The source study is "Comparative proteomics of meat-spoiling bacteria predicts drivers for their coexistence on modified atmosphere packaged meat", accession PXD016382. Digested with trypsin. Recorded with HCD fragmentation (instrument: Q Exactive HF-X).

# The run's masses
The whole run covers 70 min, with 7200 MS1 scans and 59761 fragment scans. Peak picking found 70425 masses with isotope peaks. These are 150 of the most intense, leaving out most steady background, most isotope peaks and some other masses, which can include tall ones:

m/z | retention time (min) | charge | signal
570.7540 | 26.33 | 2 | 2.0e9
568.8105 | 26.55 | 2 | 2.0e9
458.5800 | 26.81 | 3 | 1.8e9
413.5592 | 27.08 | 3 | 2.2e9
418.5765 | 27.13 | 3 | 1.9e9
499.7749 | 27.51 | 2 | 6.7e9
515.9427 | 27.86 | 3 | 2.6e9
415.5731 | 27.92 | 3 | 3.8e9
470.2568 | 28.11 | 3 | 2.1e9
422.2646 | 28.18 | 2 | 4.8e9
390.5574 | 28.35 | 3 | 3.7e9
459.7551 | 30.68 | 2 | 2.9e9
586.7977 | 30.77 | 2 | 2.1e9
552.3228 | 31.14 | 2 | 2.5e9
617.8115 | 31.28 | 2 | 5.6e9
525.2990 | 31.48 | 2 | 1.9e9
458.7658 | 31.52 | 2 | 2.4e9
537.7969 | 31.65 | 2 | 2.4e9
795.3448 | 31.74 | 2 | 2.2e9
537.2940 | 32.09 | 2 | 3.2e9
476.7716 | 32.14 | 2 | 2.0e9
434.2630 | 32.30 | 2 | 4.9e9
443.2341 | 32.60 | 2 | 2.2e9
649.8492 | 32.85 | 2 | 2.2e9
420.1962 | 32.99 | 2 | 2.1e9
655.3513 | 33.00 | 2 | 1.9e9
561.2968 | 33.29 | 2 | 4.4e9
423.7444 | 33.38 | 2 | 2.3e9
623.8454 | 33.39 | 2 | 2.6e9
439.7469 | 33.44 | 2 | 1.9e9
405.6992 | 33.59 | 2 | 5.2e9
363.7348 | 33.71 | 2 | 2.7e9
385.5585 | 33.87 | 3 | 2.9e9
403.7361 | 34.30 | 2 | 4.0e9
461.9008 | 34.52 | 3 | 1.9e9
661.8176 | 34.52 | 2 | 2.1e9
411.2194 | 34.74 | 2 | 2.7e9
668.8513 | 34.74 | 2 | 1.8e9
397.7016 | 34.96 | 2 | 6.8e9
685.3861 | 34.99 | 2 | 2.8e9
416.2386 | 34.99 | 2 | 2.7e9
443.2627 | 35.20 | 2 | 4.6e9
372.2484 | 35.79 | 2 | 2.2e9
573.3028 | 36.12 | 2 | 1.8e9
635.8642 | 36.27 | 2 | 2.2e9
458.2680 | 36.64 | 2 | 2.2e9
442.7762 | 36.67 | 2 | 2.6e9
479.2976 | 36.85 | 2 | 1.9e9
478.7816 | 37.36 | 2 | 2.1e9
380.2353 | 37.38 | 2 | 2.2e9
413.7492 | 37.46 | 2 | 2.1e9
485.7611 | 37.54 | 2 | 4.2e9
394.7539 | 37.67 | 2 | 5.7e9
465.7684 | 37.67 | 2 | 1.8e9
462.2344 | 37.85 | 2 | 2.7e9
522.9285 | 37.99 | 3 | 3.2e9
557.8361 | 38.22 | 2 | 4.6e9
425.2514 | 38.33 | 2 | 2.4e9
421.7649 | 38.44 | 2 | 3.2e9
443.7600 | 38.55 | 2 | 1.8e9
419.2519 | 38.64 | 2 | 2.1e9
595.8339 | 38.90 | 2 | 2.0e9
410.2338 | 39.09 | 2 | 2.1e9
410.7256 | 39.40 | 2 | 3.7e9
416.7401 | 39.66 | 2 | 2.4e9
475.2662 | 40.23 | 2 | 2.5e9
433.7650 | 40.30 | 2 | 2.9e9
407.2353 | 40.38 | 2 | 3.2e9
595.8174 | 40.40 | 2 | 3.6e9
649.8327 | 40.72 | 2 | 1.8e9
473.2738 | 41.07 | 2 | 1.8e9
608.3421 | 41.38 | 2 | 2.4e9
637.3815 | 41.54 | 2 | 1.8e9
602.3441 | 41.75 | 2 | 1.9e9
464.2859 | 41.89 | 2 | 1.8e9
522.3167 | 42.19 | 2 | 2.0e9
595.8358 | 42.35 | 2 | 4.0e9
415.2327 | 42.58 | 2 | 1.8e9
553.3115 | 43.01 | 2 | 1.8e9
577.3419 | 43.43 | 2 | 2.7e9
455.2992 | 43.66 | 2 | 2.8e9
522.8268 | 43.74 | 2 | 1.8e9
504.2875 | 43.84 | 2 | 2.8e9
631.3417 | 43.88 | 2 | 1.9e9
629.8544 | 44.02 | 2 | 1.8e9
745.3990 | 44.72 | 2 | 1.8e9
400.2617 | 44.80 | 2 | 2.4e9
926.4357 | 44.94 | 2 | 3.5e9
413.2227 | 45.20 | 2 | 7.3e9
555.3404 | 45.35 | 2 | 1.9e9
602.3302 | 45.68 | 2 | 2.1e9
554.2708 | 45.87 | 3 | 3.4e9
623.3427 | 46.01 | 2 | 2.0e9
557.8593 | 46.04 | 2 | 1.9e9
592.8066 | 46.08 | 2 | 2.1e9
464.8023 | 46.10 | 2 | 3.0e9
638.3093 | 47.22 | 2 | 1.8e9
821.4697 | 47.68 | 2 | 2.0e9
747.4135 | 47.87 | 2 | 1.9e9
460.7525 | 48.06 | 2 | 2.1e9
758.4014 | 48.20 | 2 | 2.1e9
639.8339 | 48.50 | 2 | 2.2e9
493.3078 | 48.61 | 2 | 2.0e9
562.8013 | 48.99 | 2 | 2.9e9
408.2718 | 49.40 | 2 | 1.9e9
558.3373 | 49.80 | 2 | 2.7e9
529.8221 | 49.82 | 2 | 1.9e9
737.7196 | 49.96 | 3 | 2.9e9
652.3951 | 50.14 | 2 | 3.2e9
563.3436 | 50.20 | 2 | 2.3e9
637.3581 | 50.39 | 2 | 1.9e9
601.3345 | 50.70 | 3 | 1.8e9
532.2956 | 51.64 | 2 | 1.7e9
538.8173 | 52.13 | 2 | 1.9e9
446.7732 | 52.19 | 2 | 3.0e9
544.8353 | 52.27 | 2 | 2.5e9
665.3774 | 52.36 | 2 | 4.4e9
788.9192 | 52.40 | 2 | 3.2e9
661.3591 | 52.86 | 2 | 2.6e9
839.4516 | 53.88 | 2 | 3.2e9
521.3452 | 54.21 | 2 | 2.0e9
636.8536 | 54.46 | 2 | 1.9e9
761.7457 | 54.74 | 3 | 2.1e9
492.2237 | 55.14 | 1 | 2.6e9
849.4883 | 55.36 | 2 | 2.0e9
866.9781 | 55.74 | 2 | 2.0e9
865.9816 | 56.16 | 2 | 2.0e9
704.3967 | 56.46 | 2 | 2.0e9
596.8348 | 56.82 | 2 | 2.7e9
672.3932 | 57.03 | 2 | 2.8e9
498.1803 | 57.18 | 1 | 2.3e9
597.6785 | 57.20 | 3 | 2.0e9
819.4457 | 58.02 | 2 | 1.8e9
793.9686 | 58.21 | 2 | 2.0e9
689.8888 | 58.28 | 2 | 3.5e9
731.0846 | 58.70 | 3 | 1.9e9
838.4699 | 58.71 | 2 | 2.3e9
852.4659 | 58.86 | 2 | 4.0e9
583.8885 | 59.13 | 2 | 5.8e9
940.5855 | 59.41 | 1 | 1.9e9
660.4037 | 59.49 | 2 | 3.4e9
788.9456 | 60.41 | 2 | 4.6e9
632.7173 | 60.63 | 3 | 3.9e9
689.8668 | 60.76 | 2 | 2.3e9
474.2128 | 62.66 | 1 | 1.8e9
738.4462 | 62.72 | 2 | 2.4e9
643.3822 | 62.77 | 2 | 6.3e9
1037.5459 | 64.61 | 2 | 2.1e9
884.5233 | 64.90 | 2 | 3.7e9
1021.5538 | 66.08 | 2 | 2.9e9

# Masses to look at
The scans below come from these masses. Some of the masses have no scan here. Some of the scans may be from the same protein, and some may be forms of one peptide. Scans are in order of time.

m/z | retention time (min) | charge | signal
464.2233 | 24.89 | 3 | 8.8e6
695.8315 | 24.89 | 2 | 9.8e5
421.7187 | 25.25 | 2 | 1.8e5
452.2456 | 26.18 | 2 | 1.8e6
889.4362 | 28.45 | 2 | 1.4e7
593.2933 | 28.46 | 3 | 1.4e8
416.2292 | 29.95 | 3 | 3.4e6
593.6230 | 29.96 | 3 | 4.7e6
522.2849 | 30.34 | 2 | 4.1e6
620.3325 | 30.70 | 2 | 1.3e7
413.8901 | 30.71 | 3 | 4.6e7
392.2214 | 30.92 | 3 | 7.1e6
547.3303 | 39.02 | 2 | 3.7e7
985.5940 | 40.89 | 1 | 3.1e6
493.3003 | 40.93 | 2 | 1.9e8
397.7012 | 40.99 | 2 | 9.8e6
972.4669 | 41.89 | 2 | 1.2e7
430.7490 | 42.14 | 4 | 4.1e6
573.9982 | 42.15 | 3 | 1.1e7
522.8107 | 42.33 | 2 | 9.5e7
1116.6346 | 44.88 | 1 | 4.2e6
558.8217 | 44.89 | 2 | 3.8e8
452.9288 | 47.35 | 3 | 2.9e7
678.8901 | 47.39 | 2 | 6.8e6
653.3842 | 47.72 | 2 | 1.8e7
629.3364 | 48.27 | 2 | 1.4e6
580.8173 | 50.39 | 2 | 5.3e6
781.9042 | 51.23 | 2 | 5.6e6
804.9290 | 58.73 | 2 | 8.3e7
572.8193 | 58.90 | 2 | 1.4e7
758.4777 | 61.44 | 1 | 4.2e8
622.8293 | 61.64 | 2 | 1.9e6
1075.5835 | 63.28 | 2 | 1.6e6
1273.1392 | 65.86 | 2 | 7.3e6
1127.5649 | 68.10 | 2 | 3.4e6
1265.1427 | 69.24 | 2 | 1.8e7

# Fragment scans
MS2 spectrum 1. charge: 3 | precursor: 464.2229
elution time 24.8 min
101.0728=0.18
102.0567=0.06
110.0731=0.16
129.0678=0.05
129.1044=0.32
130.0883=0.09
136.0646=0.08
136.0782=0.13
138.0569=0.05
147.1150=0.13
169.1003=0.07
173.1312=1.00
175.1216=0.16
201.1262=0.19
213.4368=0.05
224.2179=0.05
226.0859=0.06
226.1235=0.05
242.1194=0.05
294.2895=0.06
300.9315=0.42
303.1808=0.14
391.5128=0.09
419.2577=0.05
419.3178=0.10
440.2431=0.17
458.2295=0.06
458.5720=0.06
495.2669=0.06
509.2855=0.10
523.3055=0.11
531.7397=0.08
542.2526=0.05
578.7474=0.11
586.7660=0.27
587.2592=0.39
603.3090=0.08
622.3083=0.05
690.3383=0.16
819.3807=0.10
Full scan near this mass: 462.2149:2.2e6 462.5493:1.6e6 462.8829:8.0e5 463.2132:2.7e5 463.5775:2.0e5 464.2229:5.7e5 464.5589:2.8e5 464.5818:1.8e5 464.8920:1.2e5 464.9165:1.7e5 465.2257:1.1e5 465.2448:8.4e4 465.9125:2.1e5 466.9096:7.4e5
Best hit: SLQNEESYHQR
Match confidence: very strong, 99%
Runners-up: none
Fragment matches: 173.1312 [a2] | 587.2592 [y9-17^2] | 586.7660 [y9-18^2] | 201.1262 [b2] | 101.0728 [Imm-Q] | 440.2431 [y3] | 175.1216 [y1] | 110.0731 [Imm-H] | 690.3383 [y5] | 303.1808 [y2] | 136.0782 [Imm-Y] | 819.3807 [y6] | 603.3090 [y4] | 531.7397 [y8^2] | 102.0567 [Imm-E]

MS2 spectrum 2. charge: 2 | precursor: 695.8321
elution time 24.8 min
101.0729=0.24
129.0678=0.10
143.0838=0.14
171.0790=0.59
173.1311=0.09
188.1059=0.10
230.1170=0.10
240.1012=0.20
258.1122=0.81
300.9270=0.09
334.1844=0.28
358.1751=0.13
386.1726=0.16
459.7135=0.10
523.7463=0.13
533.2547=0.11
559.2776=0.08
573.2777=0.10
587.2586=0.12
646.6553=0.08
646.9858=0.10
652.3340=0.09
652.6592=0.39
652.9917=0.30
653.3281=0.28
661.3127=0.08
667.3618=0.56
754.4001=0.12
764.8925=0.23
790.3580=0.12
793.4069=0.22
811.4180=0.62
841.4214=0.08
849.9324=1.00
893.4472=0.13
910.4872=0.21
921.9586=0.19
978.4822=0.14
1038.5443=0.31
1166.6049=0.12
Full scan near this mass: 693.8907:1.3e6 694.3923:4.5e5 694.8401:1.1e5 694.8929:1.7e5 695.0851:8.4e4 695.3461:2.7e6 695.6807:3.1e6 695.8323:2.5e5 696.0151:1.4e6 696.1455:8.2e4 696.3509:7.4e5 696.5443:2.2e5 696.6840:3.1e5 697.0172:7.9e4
Best hit: SLQNEESYHQR
Match confidence: weak, 60%
Runners-up: none
Fragment matches: 587.2586 [y9-17^2] | 173.1311 [a2]

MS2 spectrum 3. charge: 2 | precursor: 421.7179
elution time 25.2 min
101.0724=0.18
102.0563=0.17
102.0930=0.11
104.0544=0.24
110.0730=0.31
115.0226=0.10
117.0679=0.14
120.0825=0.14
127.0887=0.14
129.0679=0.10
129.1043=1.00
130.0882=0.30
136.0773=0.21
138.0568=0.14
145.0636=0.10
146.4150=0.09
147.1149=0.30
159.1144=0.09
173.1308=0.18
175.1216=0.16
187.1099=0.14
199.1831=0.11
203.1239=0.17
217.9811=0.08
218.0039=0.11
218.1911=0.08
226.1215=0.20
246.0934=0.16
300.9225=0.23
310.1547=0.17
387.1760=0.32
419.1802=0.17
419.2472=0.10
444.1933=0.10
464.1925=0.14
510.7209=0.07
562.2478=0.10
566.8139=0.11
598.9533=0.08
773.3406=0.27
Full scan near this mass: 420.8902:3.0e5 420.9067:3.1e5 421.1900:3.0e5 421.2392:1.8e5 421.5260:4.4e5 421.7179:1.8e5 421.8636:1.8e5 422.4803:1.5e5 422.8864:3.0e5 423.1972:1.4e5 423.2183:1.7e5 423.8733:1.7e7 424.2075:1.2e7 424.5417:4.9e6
Best hit: no confident match

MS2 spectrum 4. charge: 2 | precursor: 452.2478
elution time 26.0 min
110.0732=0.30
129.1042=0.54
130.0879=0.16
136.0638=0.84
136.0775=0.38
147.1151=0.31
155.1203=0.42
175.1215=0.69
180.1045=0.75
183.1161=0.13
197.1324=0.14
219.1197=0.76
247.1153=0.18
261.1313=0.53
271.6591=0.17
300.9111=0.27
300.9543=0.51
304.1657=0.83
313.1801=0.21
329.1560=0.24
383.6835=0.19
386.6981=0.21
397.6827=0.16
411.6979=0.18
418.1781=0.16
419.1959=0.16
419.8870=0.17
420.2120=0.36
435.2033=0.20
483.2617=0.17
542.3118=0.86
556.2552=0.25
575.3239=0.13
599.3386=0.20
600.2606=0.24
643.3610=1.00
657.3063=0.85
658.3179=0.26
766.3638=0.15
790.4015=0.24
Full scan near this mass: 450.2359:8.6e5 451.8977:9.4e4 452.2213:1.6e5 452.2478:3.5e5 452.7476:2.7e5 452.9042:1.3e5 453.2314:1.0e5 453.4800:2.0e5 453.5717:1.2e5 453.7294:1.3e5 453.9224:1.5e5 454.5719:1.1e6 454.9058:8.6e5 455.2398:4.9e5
Best hit: IM(+15.99)TPAQAR
Match confidence: very strong, 99%
Runners-up: none
Fragment matches: 643.3610 [y6] | 542.3118 [y5] | 175.1215 [y1] | 261.1313 [b2] | 790.4015 [y7] | 386.6981 [y7-18^2] | 313.1801 [y6-18^2] | 271.6591 [y5^2] | 197.1324 [b2-64]

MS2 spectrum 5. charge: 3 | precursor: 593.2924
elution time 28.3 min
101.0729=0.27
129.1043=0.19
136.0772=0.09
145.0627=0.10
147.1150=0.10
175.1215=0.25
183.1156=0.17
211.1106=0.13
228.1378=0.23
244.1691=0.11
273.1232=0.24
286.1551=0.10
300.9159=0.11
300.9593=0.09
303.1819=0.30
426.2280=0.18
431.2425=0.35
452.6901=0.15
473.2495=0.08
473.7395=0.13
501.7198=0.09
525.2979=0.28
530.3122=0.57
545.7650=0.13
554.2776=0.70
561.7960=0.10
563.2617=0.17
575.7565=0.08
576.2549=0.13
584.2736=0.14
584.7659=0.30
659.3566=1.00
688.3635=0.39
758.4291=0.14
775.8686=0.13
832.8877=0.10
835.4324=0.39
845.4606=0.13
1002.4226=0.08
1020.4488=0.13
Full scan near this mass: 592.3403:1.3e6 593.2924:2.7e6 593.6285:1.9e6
Best hit: LNAM(+15.99)KEDDSVEVQQR
Match confidence: very strong, 99%
Runners-up: none
Fragment matches: 659.3566 [y5] | 530.3122 [y4] | 431.2425 [y3] | 303.1819 [y2] | 101.0729 [Imm-Q] | 175.1215 [y1] | 228.1378 [b2] | 758.4291 [y6] | 775.8686 [y13^2] | 845.4606 [y7] | 1020.4488 [b9] | 211.1106 [b2-17] | 832.8877 [y14^2] | 286.1551 [y2-17] | 501.7198 [b9-18^2]

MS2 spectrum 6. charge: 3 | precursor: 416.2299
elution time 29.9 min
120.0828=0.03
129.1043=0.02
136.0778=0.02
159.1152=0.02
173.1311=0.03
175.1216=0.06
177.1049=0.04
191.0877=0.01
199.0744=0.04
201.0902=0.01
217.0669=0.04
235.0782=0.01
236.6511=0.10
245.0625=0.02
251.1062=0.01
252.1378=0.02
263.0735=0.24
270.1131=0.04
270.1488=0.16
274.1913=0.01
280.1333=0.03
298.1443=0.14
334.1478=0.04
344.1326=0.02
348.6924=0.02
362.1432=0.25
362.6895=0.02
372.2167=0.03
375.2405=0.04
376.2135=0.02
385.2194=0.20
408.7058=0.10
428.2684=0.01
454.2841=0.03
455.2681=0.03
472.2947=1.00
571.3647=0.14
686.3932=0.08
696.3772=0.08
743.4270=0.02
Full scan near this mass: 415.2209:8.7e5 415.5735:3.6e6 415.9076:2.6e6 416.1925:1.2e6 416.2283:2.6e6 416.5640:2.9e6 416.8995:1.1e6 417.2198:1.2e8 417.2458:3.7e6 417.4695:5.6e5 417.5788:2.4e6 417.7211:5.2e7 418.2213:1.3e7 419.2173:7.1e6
Best hit: GFEAVPTQNRK
Match confidence: weak, 45%
Runners-up: none
Fragment matches: 177.1049 [a2] | 120.0828 [Imm-F] | 372.2167 [y6^2] | 743.4270 [y6]

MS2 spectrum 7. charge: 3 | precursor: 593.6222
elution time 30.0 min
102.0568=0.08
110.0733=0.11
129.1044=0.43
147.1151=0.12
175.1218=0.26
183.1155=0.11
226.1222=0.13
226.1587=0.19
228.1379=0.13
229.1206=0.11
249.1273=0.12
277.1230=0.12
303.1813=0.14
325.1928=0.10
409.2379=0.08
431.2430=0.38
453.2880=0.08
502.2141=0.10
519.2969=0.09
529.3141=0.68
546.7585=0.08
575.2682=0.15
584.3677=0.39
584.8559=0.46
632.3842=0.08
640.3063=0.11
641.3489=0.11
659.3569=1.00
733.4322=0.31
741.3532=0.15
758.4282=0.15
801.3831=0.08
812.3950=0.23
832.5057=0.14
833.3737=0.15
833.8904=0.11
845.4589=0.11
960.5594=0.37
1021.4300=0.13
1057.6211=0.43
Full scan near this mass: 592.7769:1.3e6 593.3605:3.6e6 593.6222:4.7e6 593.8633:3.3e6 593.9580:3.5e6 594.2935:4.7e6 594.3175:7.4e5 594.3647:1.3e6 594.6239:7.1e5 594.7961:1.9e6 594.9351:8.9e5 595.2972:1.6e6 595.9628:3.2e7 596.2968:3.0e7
Against scan 5, the neutral mass is about 0.99 Da heavier. The peaks in common include that scan's y1, y2, y3, y5, y6 and y7. Moved by the same mass: that scan's b2 to 229.1206, b9 to 1021.4300.
Best hit: LN(+0.98)AM(+15.99)KEDDSVEVQQR
Match confidence: strong, 85%
Runners-up: none
Fragment matches: 659.3569 [y5] | 431.2430 [y3] | 175.1218 [y1] | 758.4282 [y6] | 303.1813 [y2] | 1021.4300 [b9] | 641.3489 [y5-18] | 229.1206 [b2] | 845.4589 [y7] | 502.2141 [b9-18^2] | 102.0568 [Imm-E]

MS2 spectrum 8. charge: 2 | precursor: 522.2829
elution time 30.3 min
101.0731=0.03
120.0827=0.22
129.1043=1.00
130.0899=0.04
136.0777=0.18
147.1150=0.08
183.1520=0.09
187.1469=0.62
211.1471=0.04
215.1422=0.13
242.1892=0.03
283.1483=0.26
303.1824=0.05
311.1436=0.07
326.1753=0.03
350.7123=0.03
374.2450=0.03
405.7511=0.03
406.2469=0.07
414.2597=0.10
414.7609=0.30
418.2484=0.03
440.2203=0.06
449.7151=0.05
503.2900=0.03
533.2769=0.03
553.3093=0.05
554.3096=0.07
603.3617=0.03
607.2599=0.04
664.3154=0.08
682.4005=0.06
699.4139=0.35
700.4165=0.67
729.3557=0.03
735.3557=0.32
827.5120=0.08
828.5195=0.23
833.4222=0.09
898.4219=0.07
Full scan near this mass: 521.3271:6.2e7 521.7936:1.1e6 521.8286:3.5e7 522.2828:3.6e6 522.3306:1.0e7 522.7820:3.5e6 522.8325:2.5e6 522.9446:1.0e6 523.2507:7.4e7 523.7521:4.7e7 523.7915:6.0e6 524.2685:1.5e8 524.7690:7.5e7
Best hit: no peptide assigned

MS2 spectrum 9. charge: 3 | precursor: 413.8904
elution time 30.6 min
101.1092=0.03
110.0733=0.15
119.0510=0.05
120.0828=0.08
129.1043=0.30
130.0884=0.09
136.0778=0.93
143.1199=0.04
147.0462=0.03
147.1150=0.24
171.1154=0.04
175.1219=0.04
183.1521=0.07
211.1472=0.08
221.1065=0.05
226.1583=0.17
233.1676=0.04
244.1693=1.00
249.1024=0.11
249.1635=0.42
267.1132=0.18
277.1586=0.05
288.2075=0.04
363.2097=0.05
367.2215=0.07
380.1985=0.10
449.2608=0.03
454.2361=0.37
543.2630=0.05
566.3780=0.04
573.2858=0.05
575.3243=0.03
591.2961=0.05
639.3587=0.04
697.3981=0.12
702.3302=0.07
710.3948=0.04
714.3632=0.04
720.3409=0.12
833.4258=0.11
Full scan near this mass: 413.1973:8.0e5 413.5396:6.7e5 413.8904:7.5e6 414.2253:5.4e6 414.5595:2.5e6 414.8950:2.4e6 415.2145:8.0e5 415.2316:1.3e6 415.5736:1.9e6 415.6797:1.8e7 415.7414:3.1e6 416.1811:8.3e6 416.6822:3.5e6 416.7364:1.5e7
Best hit: YIEHPLAGDPK
Match confidence: strong, 90%
Runners-up: none
Fragment matches: 244.1693 [y2] | 136.0778 [Imm-Y] | 249.1635 [a2] | 454.2361 [int. PLAGD] | 129.1043 [y1-18] | 147.1150 [y1] | 267.1132 [int. EH] | 226.1583 [y2-18] | 110.0733 [Imm-H] | 697.3981 [y7] | 249.1024 [int. EH-18] | 380.1985 [int. IEH] | 130.0884 [y1-17] | 211.1472 [int. PL] | 183.1521 [int. PL-28] | 277.1586 [b2] | 543.2630 [b4] | 101.1092 [Imm-K]

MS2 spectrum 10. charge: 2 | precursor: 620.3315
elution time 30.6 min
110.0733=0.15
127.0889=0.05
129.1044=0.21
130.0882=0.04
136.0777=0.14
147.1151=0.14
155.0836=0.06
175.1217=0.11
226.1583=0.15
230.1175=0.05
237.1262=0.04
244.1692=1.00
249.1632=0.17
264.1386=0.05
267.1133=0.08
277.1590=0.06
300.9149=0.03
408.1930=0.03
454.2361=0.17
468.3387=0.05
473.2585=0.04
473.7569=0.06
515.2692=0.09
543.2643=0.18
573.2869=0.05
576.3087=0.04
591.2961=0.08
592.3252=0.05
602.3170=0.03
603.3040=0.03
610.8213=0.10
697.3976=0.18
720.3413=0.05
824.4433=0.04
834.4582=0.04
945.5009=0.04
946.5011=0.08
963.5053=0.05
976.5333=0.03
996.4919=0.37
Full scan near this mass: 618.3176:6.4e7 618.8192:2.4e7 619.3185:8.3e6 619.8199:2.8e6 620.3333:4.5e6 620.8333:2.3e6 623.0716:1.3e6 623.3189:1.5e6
Same neutral mass as scan 9, at another charge and at about the same time. Shared peaks include that scan's b2, b4, y1, y2 and y7.
Best hit: YIEHPLAGDPK
Match confidence: very strong, 99%
Runners-up: none
Fragment matches: 244.1692 [y2] | 996.4919 [b9] | 129.1044 [y1-18] | 697.3976 [y7] | 543.2643 [b4] | 249.1632 [a2] | 454.2361 [int. PLAGD] | 110.0733 [Imm-H] | 226.1583 [y2-18] | 147.1151 [y1] | 136.0777 [Imm-Y] | 515.2692 [a4] | 267.1133 [int. EH] | 277.1590 [b2] | 963.5053 [y9] | 945.5009 [y9-18] | 824.4433 [b7] | 834.4582 [y8] | 130.0882 [y1-17]

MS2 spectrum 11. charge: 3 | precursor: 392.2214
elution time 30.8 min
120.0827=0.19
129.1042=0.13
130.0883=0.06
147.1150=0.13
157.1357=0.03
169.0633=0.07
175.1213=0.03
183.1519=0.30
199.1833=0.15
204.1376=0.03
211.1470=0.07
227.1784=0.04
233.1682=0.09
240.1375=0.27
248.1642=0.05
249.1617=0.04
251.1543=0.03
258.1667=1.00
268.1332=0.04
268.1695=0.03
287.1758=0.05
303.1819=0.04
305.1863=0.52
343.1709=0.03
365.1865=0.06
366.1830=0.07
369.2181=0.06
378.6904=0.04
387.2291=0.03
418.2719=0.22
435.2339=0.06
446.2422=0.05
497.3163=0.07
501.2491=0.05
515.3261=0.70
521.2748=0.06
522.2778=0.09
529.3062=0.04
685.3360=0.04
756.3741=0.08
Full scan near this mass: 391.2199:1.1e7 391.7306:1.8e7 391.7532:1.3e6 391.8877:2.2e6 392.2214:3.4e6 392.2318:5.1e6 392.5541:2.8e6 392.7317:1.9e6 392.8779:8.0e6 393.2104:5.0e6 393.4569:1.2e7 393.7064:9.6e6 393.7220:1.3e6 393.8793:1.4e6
Best hit: LHDIPNT(-18.01)VQR
Match confidence: very weak, 35%
Runners-up: none
Fragment matches: 240.1375 [b4^2] | 522.2778 [y9-18^2] | 756.3741 [b7-17] | 366.1830 [b3] | 378.6904 [b7-17^2] | 303.1819 [y2] | 175.1213 [y1] | 251.1543 [b2]

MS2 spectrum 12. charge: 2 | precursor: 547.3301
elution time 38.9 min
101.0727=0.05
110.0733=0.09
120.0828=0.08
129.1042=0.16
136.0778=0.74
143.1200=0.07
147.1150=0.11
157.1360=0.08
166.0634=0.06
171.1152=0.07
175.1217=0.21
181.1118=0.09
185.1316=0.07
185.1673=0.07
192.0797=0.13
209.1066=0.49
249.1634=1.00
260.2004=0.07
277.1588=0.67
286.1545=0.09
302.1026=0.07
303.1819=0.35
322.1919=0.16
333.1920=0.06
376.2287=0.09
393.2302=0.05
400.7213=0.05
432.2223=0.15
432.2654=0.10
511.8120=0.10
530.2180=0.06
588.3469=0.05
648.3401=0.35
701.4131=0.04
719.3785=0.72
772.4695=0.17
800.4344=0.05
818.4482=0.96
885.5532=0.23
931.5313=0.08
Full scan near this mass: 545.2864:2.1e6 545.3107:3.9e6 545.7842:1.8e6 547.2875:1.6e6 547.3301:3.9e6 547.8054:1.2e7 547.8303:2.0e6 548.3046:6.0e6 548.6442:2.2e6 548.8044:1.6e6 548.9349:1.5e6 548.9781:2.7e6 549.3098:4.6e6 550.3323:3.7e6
Best hit: AHLALAQELK
Match confidence: very strong, 99%
Runners-up: none
Fragment matches: 209.1066 [b2] | 885.5532 [y8] | 772.4695 [y7] | 322.1919 [b3] | 129.1042 [y1-18] | 147.1150 [y1] | 511.8120 [y9^2] | 110.0733 [Imm-H] | 181.1118 [a2] | 260.2004 [y2] | 588.3469 [y5] | 393.2302 [b4] | 101.0727 [Imm-Q]
Another precursor seems to contribute: YLVATDVASR (2+), giving 175.1217 [y1] | 277.1588 [b2] | 333.1920 [y3] | 376.2287 [b3] | 432.2654 [y4] | 648.3401 [y6] | 719.3785 [y7] | 818.4482 [y8] | 931.5313 [y9]

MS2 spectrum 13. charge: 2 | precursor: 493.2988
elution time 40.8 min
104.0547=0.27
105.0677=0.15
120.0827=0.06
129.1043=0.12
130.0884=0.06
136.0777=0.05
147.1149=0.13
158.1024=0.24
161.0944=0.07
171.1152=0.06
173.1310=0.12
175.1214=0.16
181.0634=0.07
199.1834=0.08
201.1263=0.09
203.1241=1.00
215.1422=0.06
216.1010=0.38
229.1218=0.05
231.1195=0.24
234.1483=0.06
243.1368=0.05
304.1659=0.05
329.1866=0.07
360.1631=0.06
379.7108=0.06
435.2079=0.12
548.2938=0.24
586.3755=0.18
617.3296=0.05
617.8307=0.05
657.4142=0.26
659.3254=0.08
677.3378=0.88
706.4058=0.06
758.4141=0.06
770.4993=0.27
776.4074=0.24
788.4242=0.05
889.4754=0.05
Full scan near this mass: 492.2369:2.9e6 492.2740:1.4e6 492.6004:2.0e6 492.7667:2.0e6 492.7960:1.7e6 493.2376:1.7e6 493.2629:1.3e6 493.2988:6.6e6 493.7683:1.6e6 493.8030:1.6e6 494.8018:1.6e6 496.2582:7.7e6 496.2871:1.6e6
Best hit: SQLAGIIQR
Match confidence: very strong, 99%
Runners-up: none
Fragment matches: 216.1010 [b2] | 770.4993 [y7] | 657.4142 [y6] | 586.3755 [y5] | 175.1214 [y1] | 329.1866 [b3]

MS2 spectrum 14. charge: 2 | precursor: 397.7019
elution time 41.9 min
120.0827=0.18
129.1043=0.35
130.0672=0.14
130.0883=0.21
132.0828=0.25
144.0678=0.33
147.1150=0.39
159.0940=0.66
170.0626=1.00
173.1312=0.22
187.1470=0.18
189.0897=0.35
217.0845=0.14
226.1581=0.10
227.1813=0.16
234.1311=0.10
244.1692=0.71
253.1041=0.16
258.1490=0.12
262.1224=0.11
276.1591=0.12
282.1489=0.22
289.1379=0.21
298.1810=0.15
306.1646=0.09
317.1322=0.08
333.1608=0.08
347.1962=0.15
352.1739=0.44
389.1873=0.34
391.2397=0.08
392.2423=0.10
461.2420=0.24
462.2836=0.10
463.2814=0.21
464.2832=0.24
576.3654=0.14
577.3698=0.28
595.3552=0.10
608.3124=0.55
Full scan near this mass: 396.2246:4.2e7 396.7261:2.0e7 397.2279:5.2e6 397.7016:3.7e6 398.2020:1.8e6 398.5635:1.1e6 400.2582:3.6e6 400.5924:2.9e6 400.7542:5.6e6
Best hit: unidentified

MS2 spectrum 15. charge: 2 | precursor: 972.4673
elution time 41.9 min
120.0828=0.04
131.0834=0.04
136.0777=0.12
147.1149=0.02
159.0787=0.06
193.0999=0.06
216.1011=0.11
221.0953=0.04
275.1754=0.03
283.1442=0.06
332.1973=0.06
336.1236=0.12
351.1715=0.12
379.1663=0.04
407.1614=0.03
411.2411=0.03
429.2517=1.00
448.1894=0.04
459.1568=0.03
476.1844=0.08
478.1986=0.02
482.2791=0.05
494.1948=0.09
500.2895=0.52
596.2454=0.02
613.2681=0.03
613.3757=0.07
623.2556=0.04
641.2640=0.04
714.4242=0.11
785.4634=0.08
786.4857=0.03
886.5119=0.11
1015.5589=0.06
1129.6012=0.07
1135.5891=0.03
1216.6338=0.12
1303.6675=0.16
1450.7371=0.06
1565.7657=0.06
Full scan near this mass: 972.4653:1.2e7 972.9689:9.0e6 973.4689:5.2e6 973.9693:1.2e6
Best hit: SAGYDFSSNETATIAPGQK
Match confidence: very strong, 99%
Runners-up: none
Fragment matches: 429.2517 [y4] | 500.2895 [y5] | 1303.6675 [y13] | 336.1236 [int. GYD] | 1216.6338 [y12] | 136.0777 [Imm-Y] | 351.1715 [a4] | 714.4242 [y7] | 886.5119 [y9] | 216.1011 [b3] | 494.1948 [b5] | 785.4634 [y8] | 476.1844 [b5-18] | 1129.6012 [y11] | 613.3757 [y6] | 1450.7371 [y14] | 283.1442 [int. PGQ] | 193.0999 [int. GY-28] | 159.0787 [b2] | 332.1973 [y3] | 1015.5589 [y10] | 1565.7657 [y15] | 641.2640 [b6] | 623.2556 [b6-18] | 379.1663 [b4] | 131.0834 [a2] | 221.0953 [int. GY] | 120.0828 [Imm-F] | 407.1614 [int. AGYD] | 613.2681 [a6] | 411.2411 [y4-18] | 275.1754 [y2] | 147.1149 [y1]

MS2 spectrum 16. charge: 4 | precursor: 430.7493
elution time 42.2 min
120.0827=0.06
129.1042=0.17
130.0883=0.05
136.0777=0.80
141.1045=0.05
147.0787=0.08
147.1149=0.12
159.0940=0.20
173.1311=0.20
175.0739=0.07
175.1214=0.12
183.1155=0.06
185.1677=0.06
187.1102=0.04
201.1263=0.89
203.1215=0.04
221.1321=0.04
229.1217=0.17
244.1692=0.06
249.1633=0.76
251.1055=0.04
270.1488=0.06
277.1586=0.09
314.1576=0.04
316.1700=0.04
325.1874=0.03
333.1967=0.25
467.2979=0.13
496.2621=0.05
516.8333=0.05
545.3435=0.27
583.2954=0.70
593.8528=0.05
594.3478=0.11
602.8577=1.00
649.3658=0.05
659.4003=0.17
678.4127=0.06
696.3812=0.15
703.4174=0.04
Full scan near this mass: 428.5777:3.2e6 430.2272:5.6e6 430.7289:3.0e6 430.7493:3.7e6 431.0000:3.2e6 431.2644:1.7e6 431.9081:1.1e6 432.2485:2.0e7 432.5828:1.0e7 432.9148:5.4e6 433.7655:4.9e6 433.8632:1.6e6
Best hit: DLSSIN(+0.98)GVVRPGIVHR
Match confidence: very strong, 99%
Runners-up: none
Fragment matches: 602.8577 [y11^2] | 201.1263 [a2] | 545.3435 [y10^2] | 659.4003 [y12^2] | 229.1217 [b2] | 467.2979 [y8^2] | 175.1214 [y1] | 594.3478 [y11-17^2] | 147.0787 [int. SS-28] | 175.0739 [int. SS] | 678.4127 [y6] | 516.8333 [y9^2]

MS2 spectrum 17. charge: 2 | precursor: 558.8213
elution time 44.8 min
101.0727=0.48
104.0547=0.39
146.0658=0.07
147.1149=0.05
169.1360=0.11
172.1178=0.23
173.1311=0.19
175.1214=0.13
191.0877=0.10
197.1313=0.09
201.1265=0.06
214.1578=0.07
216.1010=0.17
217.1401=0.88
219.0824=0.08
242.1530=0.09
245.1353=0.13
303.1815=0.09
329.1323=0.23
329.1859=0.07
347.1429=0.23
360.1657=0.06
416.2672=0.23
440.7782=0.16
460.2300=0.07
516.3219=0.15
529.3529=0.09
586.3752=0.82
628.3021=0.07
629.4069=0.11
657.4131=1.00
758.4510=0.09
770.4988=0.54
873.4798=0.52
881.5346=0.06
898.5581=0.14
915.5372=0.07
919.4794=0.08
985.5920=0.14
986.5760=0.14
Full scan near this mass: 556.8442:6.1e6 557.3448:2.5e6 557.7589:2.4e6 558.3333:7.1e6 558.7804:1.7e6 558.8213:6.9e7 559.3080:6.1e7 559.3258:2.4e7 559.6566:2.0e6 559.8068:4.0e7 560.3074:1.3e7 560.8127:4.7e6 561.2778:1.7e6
Against scan 13, this peptide measures about 131.04 Da heavier. The peaks in common include that scan's y1, y5, y6 and y7. Shifted by that mass: that scan's b2 to 347.1429 (b3 here), b3 to 460.2300 (b4 here).
Best hit: MSQLAGIIQR
Match confidence: very strong, 99%
Runners-up: none
Fragment matches: 657.4131 [y6] | 586.3752 [y5] | 770.4988 [y7] | 101.0727 [Imm-Q] | 104.0547 [Imm-M] | 416.2672 [y3] | 329.1323 [b3-18] | 347.1429 [b3] | 216.1010 [int. SQ] | 985.5920 [y9] | 898.5581 [y8] | 175.1214 [y1] | 191.0877 [a2] | 303.1815 [y2] | 529.3529 [y4] | 242.1530 [int. QL] | 219.0824 [b2] | 329.1859 [int. SQL] | 214.1578 [int. QL-28] | 460.2300 [b4] | 881.5346 [y8-17]
Another precursor seems to contribute: MIDEIGNVVK (2+), giving 147.1149 [y1] | 245.1353 [b2] | 360.1657 [b3] | 516.3219 [y5] | 629.4069 [y6] | 758.4510 [y7] | 873.4798 [y8]

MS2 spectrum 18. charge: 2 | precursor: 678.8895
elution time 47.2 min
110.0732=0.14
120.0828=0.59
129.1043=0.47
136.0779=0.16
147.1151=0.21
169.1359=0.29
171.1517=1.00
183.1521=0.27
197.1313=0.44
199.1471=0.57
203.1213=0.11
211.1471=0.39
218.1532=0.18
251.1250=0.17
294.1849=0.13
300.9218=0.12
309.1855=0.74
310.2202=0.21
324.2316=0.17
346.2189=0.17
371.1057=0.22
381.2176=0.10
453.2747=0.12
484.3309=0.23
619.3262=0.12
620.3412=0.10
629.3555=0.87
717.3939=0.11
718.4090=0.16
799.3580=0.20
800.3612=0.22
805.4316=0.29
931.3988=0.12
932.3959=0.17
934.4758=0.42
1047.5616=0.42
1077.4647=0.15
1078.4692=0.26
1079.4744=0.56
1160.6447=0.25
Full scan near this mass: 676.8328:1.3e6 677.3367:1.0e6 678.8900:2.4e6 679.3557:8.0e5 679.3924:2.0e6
Best hit: VPLLESVTHYAK
Match confidence: very strong, 99%
Runners-up: none
Fragment matches: 629.3555 [y11^2] | 129.1043 [y1-18] | 197.1313 [b2] | 1047.5616 [y9] | 934.4758 [y8] | 805.4316 [y7] | 169.1359 [a2] | 1160.6447 [y10] | 310.2202 [b3] | 147.1151 [y1] | 218.1532 [y2] | 324.2316 [int. PLL] | 136.0779 [Imm-Y] | 110.0732 [Imm-H] | 453.2747 [int. PLLE] | 619.3262 [y5] | 381.2176 [y3]

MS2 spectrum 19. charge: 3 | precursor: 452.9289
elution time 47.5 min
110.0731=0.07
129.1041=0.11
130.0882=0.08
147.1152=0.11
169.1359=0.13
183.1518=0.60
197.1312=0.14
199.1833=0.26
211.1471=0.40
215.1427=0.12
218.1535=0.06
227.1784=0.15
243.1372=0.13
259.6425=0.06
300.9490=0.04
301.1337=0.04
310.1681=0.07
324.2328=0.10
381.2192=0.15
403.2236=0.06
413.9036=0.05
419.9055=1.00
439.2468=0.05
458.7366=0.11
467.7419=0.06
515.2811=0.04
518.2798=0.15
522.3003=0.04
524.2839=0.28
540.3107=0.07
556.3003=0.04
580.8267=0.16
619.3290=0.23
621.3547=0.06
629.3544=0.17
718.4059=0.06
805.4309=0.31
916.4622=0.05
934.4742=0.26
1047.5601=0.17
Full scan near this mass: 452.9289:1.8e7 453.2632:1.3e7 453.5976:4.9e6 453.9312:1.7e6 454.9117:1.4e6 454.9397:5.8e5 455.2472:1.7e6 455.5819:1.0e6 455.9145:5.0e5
Same neutral mass as scan 18, at another charge and at about the same time. Shared peaks include scan 18's y1, y2, y3, y5, y7, y8, y9 and y11^2.
Best hit: VPLLESVTHYAK
Match confidence: very strong, 99%
Runners-up: none
Fragment matches: 419.9055 [y11^3] | 183.1518 [int. PL-28] | 211.1471 [int. PL] | 805.4309 [y7] | 524.2839 [y9^2] | 199.1833 [int. LL-28] | 934.4742 [y8] | 619.3290 [y5] | 629.3544 [y11^2] | 1047.5601 [y9] | 580.8267 [y10^2] | 518.2798 [y4] | 227.1784 [int. LL] | 381.2192 [y3] | 197.1312 [b2] | 243.1372 [int. LE] | 169.1359 [a2] | 215.1427 [int. LE-28] | 458.7366 [y8-18^2] | 147.1152 [y1] | 129.1041 [y1-18] | 324.2328 [int. PLL] | 130.0882 [y1-17] | 110.0731 [Imm-H] | 540.3107 [int. PLLES] | 310.1681 [y5^2] | 259.6425 [y4^2] | 218.1535 [y2] | 403.2236 [y7^2] | 467.7419 [y8^2] | 916.4622 [y8-18] | 301.1337 [int. HY] | 515.2811 [y9-18^2]

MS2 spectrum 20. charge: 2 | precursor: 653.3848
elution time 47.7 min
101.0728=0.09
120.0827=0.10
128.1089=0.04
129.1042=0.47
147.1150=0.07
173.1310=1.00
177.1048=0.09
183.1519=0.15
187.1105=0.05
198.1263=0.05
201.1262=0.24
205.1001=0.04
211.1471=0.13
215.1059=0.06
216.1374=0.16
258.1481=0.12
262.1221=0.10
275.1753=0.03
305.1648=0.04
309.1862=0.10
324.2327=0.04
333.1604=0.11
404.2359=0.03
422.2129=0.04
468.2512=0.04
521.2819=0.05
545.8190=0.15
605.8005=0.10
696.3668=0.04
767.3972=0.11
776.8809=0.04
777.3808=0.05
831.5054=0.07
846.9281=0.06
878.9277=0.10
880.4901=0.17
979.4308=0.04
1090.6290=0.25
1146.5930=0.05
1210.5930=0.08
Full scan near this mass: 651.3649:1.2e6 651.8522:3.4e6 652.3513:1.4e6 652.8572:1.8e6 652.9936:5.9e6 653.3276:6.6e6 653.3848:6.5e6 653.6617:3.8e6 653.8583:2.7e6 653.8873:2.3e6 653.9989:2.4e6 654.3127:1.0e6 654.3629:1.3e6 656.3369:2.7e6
Best hit: SKPIIALDFSSK
Match confidence: very strong, 99%
Runners-up: none
Fragment matches: 129.1042 [y1-18] | 1090.6290 [y10] | 880.4901 [y8] | 216.1374 [b2] | 545.8190 [y10^2] | 767.3972 [y7] | 120.0827 [Imm-F] | 147.1150 [y1] | 198.1263 [b2-18] | 324.2327 [int. PII] | 468.2512 [y4] | 696.3668 [y6]
Another precursor seems to contribute: TVGFGAVDPSKDFDVM(+15.99)QK (3+), giving 201.1262 [b2] | 258.1481 [b3] | 275.1753 [y2] | 422.2129 [y3] | 521.2819 [y4] | 1210.5930 [y10]

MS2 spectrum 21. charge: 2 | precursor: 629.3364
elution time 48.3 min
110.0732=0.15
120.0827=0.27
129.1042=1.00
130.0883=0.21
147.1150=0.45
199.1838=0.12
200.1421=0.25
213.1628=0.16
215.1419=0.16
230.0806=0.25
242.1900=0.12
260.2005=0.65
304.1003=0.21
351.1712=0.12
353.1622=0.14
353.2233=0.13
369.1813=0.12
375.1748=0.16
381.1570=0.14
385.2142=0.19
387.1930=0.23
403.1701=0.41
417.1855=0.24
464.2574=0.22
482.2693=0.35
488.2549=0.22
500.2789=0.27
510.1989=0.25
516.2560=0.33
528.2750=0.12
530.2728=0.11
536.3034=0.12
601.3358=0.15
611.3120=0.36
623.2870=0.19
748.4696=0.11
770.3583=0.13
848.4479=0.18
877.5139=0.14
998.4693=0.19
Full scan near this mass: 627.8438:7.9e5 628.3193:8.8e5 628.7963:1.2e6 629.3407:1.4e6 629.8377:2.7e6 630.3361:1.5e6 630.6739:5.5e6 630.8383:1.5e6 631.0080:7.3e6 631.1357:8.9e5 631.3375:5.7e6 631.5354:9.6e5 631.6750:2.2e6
Best hit: ADGHEIFLDLK
Match confidence: very strong, 99%
Runners-up: none
Fragment matches: 129.1042 [y1-18] | 260.2005 [y2] | 147.1150 [y1] | 120.0827 [Imm-F] | 510.1989 [b5] | 130.0883 [y1-17] | 623.2870 [b6] | 998.4693 [b9] | 110.0732 [Imm-H] | 381.1570 [b4] | 353.1622 [a4] | 877.5139 [y7] | 770.3583 [b7] | 242.1900 [y2-18] | 536.3034 [y9^2] | 748.4696 [y6]

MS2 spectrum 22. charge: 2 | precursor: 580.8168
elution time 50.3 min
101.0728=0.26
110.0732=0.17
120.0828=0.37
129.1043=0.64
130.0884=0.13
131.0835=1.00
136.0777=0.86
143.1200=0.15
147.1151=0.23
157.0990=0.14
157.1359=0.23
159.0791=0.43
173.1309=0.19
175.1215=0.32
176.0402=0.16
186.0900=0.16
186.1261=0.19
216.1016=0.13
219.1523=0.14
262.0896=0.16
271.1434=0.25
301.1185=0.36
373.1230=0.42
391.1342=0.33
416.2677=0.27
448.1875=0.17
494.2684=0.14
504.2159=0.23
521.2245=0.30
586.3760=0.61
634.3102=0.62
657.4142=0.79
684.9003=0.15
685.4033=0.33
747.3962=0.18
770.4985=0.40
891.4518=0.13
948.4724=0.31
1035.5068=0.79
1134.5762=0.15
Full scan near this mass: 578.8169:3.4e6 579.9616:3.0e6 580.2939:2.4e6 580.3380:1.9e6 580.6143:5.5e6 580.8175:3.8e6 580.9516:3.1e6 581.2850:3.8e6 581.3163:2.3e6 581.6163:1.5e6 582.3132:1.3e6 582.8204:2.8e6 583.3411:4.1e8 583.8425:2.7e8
Relative to scan 17, this peptide measures about 43.99 Da heavier. The peaks in common include that scan's y1, y3, y5, y6 and y7. Shifted by that mass: that scan's b3 to 391.1342, b4 to 504.2159.
Best hit: (+27.99)-M(+15.99)SQLAGIIQR
Match confidence: moderate, 75%
Runners-up: M(+15.99)S(+27.99)QLAGIIQR, very weak, 15%
Too few site-determining ions to place the modification firmly.
Fragment matches, taking the likeliest candidate: 657.4142 [y6] | 586.3760 [y5] | 373.1230 [b3-18] | 770.4985 [y7] | 391.1342 [b3] | 175.1215 [y1] | 416.2677 [y3] | 101.0728 [Imm-Q] | 504.2159 [b4] | 176.0402 [b1]

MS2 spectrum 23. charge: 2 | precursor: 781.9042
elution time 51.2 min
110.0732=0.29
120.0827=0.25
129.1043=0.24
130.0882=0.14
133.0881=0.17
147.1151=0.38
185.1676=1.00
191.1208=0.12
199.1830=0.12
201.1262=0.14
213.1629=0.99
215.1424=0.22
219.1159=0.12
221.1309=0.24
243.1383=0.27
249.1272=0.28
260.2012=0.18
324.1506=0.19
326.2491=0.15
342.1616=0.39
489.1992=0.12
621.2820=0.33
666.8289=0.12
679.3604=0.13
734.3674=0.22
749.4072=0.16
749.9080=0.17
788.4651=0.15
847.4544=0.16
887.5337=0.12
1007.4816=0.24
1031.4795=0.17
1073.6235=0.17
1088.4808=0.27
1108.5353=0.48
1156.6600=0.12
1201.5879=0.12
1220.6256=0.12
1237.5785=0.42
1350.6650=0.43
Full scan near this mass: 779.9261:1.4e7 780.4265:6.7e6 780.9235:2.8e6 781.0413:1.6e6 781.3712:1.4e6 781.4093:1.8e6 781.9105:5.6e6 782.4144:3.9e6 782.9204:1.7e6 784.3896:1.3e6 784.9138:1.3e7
Best hit: GFHM(+15.99)WVVSDNLLK as its M+1 isotope
Match confidence: strong, 90%
Runners-up: none
Fragment matches: 342.1616 [b3] | 147.1151 [y1] | 110.0732 [Imm-H] | 120.0827 [Imm-F] | 129.1043 [y1-18] | 324.1506 [b3-18] | 260.2012 [y2] | 749.9080 [precursor-64^2 iso1] | 1073.6235 [y9] | 749.4072 [precursor-64^2] | 788.4651 [y7] | 130.0882 [y1-17] | 679.3604 [y11^2] | 1156.6600 [y10-64] | 489.1992 [b4] | 887.5337 [y8]
Another precursor seems to contribute: VIIETC(+57.02)LLTDEEK (2+), giving 213.1629 [b2] | 326.2491 [b3] | 621.2820 [y5] | 734.3674 [y6] | 847.4544 [y7] | 1007.4816 [y8] | 1108.5353 [y9] | 1237.5785 [y10] | 1350.6650 [y11]

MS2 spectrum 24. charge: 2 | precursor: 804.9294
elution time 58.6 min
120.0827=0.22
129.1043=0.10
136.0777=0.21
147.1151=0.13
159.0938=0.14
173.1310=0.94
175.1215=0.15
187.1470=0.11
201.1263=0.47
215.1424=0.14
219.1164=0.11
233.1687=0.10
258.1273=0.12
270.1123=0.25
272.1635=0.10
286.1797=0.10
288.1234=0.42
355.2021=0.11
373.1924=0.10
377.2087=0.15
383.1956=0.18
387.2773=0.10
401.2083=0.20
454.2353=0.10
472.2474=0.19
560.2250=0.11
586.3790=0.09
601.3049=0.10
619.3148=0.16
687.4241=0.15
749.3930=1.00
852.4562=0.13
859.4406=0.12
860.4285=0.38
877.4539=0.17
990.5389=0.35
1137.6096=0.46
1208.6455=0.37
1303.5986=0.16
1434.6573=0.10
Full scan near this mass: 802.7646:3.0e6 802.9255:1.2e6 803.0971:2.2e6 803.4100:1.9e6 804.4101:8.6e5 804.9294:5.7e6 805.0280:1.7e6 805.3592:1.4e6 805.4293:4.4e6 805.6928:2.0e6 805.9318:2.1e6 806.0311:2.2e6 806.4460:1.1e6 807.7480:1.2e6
Best hit: ADTLAFLQPFQTEK
Match confidence: very strong, 99%
Runners-up: none
Fragment matches: 749.3930 [y6] | 1137.6096 [y9] | 288.1234 [b3] | 860.4285 [y7-17] | 1208.6455 [y10] | 990.5389 [y8] | 270.1123 [b3-18] | 120.0827 [Imm-F] | 401.2083 [b4] | 472.2474 [b5] | 383.1956 [b4-18] | 877.4539 [y7] | 619.3148 [b6] | 377.2087 [y3] | 215.1424 [int. TL] | 147.1151 [y1] | 859.4406 [y7-18] | 187.1470 [int. TL-28] | 219.1164 [int. AF] | 601.3049 [b6-18] | 373.1924 [int. QPF] | 286.1797 [int. TLA] | 454.2353 [b5-18] | 129.1043 [y1-18]

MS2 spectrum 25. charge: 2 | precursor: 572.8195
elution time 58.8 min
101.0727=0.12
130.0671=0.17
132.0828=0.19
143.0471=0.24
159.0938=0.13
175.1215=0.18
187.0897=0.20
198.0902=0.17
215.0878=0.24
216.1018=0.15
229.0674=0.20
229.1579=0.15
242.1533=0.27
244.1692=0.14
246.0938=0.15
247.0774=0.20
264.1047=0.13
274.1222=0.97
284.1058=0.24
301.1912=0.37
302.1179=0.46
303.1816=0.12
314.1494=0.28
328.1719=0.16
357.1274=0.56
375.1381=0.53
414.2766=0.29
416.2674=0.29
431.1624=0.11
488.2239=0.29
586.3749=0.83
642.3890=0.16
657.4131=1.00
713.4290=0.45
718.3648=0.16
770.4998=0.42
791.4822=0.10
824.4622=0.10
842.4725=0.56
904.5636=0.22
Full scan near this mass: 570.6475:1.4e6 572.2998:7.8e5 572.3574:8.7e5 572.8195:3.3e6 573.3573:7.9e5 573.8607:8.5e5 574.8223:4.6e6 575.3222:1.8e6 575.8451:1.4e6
Against scan 17, the neutral mass is about 28.00 Da heavier. Recurring here: scan 17's y1, y2, y3, y5, y6 and y7. Moved by the same mass: that scan's b2 to 247.0774, b3 to 375.1381, b4 to 488.2239.
Best hit: (+27.99)-MSQLAGIIQR
Match confidence: weak, 60%
Runners-up: MS(+27.99)QLAGIIQR, very weak, 25%
Too few site-determining ions to place the modification firmly.
Fragment matches, taking the likeliest candidate: 657.4131 [y6] | 586.3749 [y5] | 357.1274 [b3-18] | 375.1381 [b3] | 770.4998 [y7] | 488.2239 [b4] | 416.2674 [y3] | 242.1533 [int. LAG] | 247.0774 [b2] | 229.0674 [b2-18] | 175.1215 [y1] | 303.1816 [y2] | 101.0727 [Imm-Q]

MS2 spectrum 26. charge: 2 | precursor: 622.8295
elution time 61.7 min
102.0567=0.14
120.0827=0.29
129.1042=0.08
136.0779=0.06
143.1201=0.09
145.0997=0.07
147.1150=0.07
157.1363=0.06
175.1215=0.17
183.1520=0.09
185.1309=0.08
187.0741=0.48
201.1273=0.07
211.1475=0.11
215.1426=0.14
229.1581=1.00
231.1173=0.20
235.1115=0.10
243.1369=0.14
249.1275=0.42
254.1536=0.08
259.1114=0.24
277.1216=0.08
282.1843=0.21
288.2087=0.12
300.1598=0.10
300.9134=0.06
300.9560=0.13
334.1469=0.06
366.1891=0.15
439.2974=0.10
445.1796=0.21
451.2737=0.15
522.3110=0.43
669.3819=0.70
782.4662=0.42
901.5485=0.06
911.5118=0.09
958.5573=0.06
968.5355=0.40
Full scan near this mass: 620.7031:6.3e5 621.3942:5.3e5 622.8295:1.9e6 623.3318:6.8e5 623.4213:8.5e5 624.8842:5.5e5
Best hit: EFGELFAYLR
Match confidence: very strong, 99%
Runners-up: none
Fragment matches: 669.3819 [y5] | 187.0741 [int. GE] | 522.3110 [y4] | 249.1275 [a2] | 782.4662 [y6] | 968.5355 [y8] | 120.0827 [Imm-F] | 259.1114 [b2-18] | 445.1796 [b4-18] | 175.1215 [y1] | 451.2737 [y3] | 102.0567 [a1] | 215.1426 [int. EL-28] | 243.1369 [int. EL] | 288.2087 [y2] | 300.1598 [int. GEL] | 235.1115 [int. AY] | 911.5118 [y7] | 277.1216 [b2] | 136.0779 [Imm-Y] | 334.1469 [b3]

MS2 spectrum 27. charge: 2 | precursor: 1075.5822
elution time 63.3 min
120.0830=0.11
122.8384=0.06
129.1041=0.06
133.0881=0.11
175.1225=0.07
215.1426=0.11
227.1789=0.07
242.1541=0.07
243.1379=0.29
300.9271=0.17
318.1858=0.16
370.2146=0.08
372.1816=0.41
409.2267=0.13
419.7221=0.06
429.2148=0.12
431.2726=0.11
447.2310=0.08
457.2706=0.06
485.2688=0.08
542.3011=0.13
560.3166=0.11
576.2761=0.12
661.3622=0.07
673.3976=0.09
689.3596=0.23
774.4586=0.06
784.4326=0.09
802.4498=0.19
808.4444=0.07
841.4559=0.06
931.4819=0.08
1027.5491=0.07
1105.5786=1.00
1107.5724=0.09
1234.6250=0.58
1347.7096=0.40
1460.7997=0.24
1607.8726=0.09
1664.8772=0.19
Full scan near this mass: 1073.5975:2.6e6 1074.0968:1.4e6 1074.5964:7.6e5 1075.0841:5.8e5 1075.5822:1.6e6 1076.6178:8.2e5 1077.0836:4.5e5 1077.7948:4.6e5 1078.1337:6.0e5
Best hit: LEEIGFLIEPAEQSAIFSR as its M+1 isotope
Match confidence: very strong, 99%
Runners-up: none
Fragment matches: 1105.5786 [y10] | 1234.6250 [y11] | 372.1816 [b3] | 1347.7096 [y12] | 243.1379 [b2] | 1460.7997 [y13] | 689.3596 [b6] | 1664.8772 [y15] | 802.4498 [b7] | 318.1858 [int. IGF] | 409.2267 [y3] | 120.0830 [Imm-F] | 431.2726 [int. IGFL] | 215.1426 [a2] | 1607.8726 [y14] | 784.4326 [b7-18] | 485.2688 [b4] | 447.2310 [int. EIGF] | 227.1789 [int. LI] | 661.3622 [a6] | 175.1225 [y1] | 808.4444 [y7] | 457.2706 [a4]

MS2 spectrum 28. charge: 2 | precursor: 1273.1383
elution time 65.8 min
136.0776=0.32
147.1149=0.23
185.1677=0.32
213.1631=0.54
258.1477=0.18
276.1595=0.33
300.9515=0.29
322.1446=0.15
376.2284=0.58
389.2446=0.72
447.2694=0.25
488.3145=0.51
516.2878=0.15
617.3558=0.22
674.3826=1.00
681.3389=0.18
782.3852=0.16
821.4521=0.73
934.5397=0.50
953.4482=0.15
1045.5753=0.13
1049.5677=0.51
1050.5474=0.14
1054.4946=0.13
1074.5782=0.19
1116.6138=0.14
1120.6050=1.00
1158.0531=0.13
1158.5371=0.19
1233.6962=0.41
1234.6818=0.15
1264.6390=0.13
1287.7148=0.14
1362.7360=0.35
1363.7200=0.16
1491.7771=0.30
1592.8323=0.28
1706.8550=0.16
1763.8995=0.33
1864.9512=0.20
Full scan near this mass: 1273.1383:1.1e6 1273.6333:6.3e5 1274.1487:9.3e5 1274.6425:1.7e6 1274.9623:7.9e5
Best hit: IVYASM(+15.99)TGNTEEIADLFGEVLEK
Match confidence: very strong, 99%
Runners-up: none
Fragment matches: 1120.6050 [y10] | 674.3826 [y6] | 821.4521 [y7] | 389.2446 [y3] | 376.2284 [b3] | 213.1631 [b2] | 488.3145 [y4] | 1049.5677 [y9] | 934.5397 [y8] | 1233.6962 [y11] | 1362.7360 [y12] | 1763.8995 [y16] | 276.1595 [y2] | 185.1677 [a2] | 136.0776 [Imm-Y] | 1491.7771 [y13] | 1592.8323 [y14] | 447.2694 [b4] | 147.1149 [y1] | 617.3558 [y5] | 1864.9512 [y17] | 681.3389 [b6] | 258.1477 [y2-18] | 782.3852 [b7] | 322.1446 [int. YAS] | 516.2878 [b5-18] | 953.4482 [b9] | 1264.6390 [precursor-17^2] | 1054.4946 [b10] | 1158.0531 [y21-18^2]

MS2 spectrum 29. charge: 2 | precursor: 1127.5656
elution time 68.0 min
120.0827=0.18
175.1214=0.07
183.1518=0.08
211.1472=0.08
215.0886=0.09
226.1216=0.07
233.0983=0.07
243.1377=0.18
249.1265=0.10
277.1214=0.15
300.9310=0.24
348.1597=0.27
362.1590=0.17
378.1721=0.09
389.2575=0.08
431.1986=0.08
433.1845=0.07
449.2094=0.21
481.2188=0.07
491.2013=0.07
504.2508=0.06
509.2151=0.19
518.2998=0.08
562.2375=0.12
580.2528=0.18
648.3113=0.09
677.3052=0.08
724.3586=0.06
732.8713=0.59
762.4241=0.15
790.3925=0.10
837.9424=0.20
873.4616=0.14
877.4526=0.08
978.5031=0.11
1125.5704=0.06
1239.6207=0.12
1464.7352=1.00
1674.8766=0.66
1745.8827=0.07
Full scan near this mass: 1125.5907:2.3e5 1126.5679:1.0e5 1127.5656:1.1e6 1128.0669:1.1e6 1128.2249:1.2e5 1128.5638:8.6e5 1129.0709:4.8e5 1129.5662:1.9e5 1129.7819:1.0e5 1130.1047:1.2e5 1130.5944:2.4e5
Best hit: MTFEAPLPQNFTDMIETLR
Match confidence: very strong, 99%
Runners-up: none
Fragment matches: 1464.7352 [y12] | 1674.8766 [y14] | 732.8713 [y12^2] | 348.1597 [int. FEA] | 449.2094 [int. TFEA] | 837.9424 [y14^2] | 509.2151 [b4] | 243.1377 [int. IE] | 120.0827 [Imm-F] | 580.2528 [b5] | 362.1590 [b3-18] | 762.4241 [y6] | 277.1214 [int. FE] | 873.4616 [y15^2] | 1239.6207 [y10] | 562.2375 [b5-18] | 978.5031 [y8] | 249.1265 [int. TF] | 790.3925 [b7] | 215.0886 [b2-18] | 378.1721 [int. TFE] | 183.1518 [int. PL-28] | 677.3052 [b6] | 877.4526 [y7] | 211.1472 [int. PL] | 389.2575 [y3] | 518.2998 [y4] | 226.1216 [int. PQ] | 233.0983 [b2] | 491.2013 [b4-18] | 175.1214 [y1] | 481.2188 [a4] | 1125.5704 [y9] | 724.3586 [y12-17^2]

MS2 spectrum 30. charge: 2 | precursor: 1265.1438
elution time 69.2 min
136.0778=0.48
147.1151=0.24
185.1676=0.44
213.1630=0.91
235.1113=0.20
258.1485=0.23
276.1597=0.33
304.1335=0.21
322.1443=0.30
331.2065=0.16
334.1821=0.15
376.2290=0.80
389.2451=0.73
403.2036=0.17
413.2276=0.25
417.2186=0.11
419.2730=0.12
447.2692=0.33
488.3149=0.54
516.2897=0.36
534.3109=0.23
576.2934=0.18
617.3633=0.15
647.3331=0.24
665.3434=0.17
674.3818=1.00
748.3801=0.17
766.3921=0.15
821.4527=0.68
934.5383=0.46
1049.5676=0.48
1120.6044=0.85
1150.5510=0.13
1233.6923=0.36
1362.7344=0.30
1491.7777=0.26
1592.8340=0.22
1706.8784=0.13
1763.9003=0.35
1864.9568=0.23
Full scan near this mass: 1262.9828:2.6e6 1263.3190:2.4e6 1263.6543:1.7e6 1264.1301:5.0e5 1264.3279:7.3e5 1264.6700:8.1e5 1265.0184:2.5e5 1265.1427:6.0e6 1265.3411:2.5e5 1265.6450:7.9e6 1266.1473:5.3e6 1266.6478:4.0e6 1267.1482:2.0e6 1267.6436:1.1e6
Against scan 28, the neutral mass is about 15.99 Da lighter. Shared peaks include scan 28's y9, y10, y11, y12, y13, y14, y16 and y17. Shifted by that mass: scan 28's b6 to 665.3434, b7 to 766.3921.
Best hit: IVYASMTGNTEEIADLFGEVLEK
Match confidence: very strong, 99%
Runners-up: none
Fragment matches: 674.3818 [y6] | 213.1630 [b2] | 1120.6044 [y10] | 376.2290 [b3] | 389.2451 [y3] | 821.4527 [y7] | 488.3149 [y4] | 136.0778 [Imm-Y] | 1049.5676 [y9] | 934.5383 [y8] | 185.1676 [a2] | 1233.6923 [y11] | 516.2897 [b5-18] | 1763.9003 [y16] | 447.2692 [b4] | 276.1597 [y2] | 1362.7344 [y12] | 322.1443 [int. YAS] | 1491.7777 [y13] | 647.3331 [b6-18] | 147.1151 [y1] | 1864.9568 [y17] | 258.1485 [y2-18] | 1592.8340 [y14] | 304.1335 [int. YAS-18] | 235.1113 [int. YA] | 748.3801 [b7-18] | 665.3434 [b6] | 766.3921 [b7] | 617.3633 [y5] | 334.1821 [int. VYA] | 1150.5510 [y21-17^2] | 1706.8784 [y15] | 419.2730 [a4]

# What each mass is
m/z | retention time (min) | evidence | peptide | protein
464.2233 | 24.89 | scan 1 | SLQNEESYHQR | LysR family transcriptional regulator (A0A1D2LPE4)
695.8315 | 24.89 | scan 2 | SLQNEESYHQR (uncertain) | LysR family transcriptional regulator (A0A1D2LPE4), if the peptide is right
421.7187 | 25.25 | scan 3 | no label | -
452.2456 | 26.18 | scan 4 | IM(+15.99)TPAQAR | pyrF
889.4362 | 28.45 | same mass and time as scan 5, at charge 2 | LNAM(+15.99)KEDDSVEVQQR | ykuJ
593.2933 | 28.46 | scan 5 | LNAM(+15.99)KEDDSVEVQQR | ykuJ
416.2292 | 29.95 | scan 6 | GFEAVPTQNRK (only a guess) | dut, if the peptide is right
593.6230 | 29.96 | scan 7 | LN(+0.98)AM(+15.99)KEDDSVEVQQR | ykuJ
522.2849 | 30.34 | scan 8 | no label | -
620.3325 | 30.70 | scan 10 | YIEHPLAGDPK | rluD
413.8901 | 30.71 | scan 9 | YIEHPLAGDPK | rluD
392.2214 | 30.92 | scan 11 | LHDIPNT(-18.01)VQR (only a guess) | pyrF, if the peptide is right
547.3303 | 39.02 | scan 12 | AHLALAQELK | rluD
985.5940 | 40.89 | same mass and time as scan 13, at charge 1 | SQLAGIIQR | ykuJ
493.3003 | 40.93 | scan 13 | SQLAGIIQR | ykuJ
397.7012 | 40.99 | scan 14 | no label | -
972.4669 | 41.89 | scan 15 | SAGYDFSSNETATIAPGQK | dut
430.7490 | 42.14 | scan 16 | DLSSIN(+0.98)GVVRPGIVHR | rluD
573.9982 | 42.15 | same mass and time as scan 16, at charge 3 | DLSSIN(+0.98)GVVRPGIVHR | rluD
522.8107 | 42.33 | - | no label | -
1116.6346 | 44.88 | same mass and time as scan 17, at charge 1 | MSQLAGIIQR | ykuJ
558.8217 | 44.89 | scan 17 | MSQLAGIIQR | ykuJ
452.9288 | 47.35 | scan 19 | VPLLESVTHYAK | pyrF
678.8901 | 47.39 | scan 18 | VPLLESVTHYAK | pyrF
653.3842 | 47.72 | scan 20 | SKPIIALDFSSK | pyrF
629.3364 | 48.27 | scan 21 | ADGHEIFLDLK | pyrF
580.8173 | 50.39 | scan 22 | (+27.99)-M(+15.99)SQLAGIIQR (site uncertain) | ykuJ
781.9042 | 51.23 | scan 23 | GFHM(+15.99)WVVSDNLLK as its M+1 isotope | asd
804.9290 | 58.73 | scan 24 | ADTLAFLQPFQTEK | pyrF
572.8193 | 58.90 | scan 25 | (+27.99)-MSQLAGIIQR (site uncertain) | ykuJ
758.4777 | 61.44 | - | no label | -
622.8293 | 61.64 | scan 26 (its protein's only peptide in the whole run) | EFGELFAYLR | leuA (rests on one peptide)
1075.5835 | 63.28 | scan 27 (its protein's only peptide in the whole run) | LEEIGFLIEPAEQSAIFSR as its M+1 isotope | leuA (rests on one peptide)
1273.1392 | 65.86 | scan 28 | IVYASM(+15.99)TGNTEEIADLFGEVLEK | ykuP
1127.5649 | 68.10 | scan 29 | MTFEAPLPQNFTDMIETLR | rluD
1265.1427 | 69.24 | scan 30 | IVYASMTGNTEEIADLFGEVLEK | ykuP

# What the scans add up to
- Scans 4, 18, 19, 20, 21 and 24: 5 peptides of Orotidine 5'-phosphate decarboxylase (pyrF, A0A1D2LDZ6). These scans cover residues 2-27, 50-60, 135-146 and 194-201 of its 238 residues. Scan 11 may belong here too.
- Scans 5, 7, 13, 17, 22 and 25: 3 peptides of DUF1797 domain-containing protein (ykuJ, A0A1D2KYE3). These scans cover residues 1-25 of its 77 residues.
- Scans 9, 10, 12, 16 and 29: 4 peptides of Pseudouridine synthase (rluD, A0A1D2LDF9). These scans cover residues 121-136, 153-162, 242-252 and 282-300 of its 310 residues.
- Scans 26 and 27: 2 peptides of 2-isopropylmalate synthase (leuA, A0A2X0RJE6). These scans cover residues 178-187 and 340-358 of its 512 residues.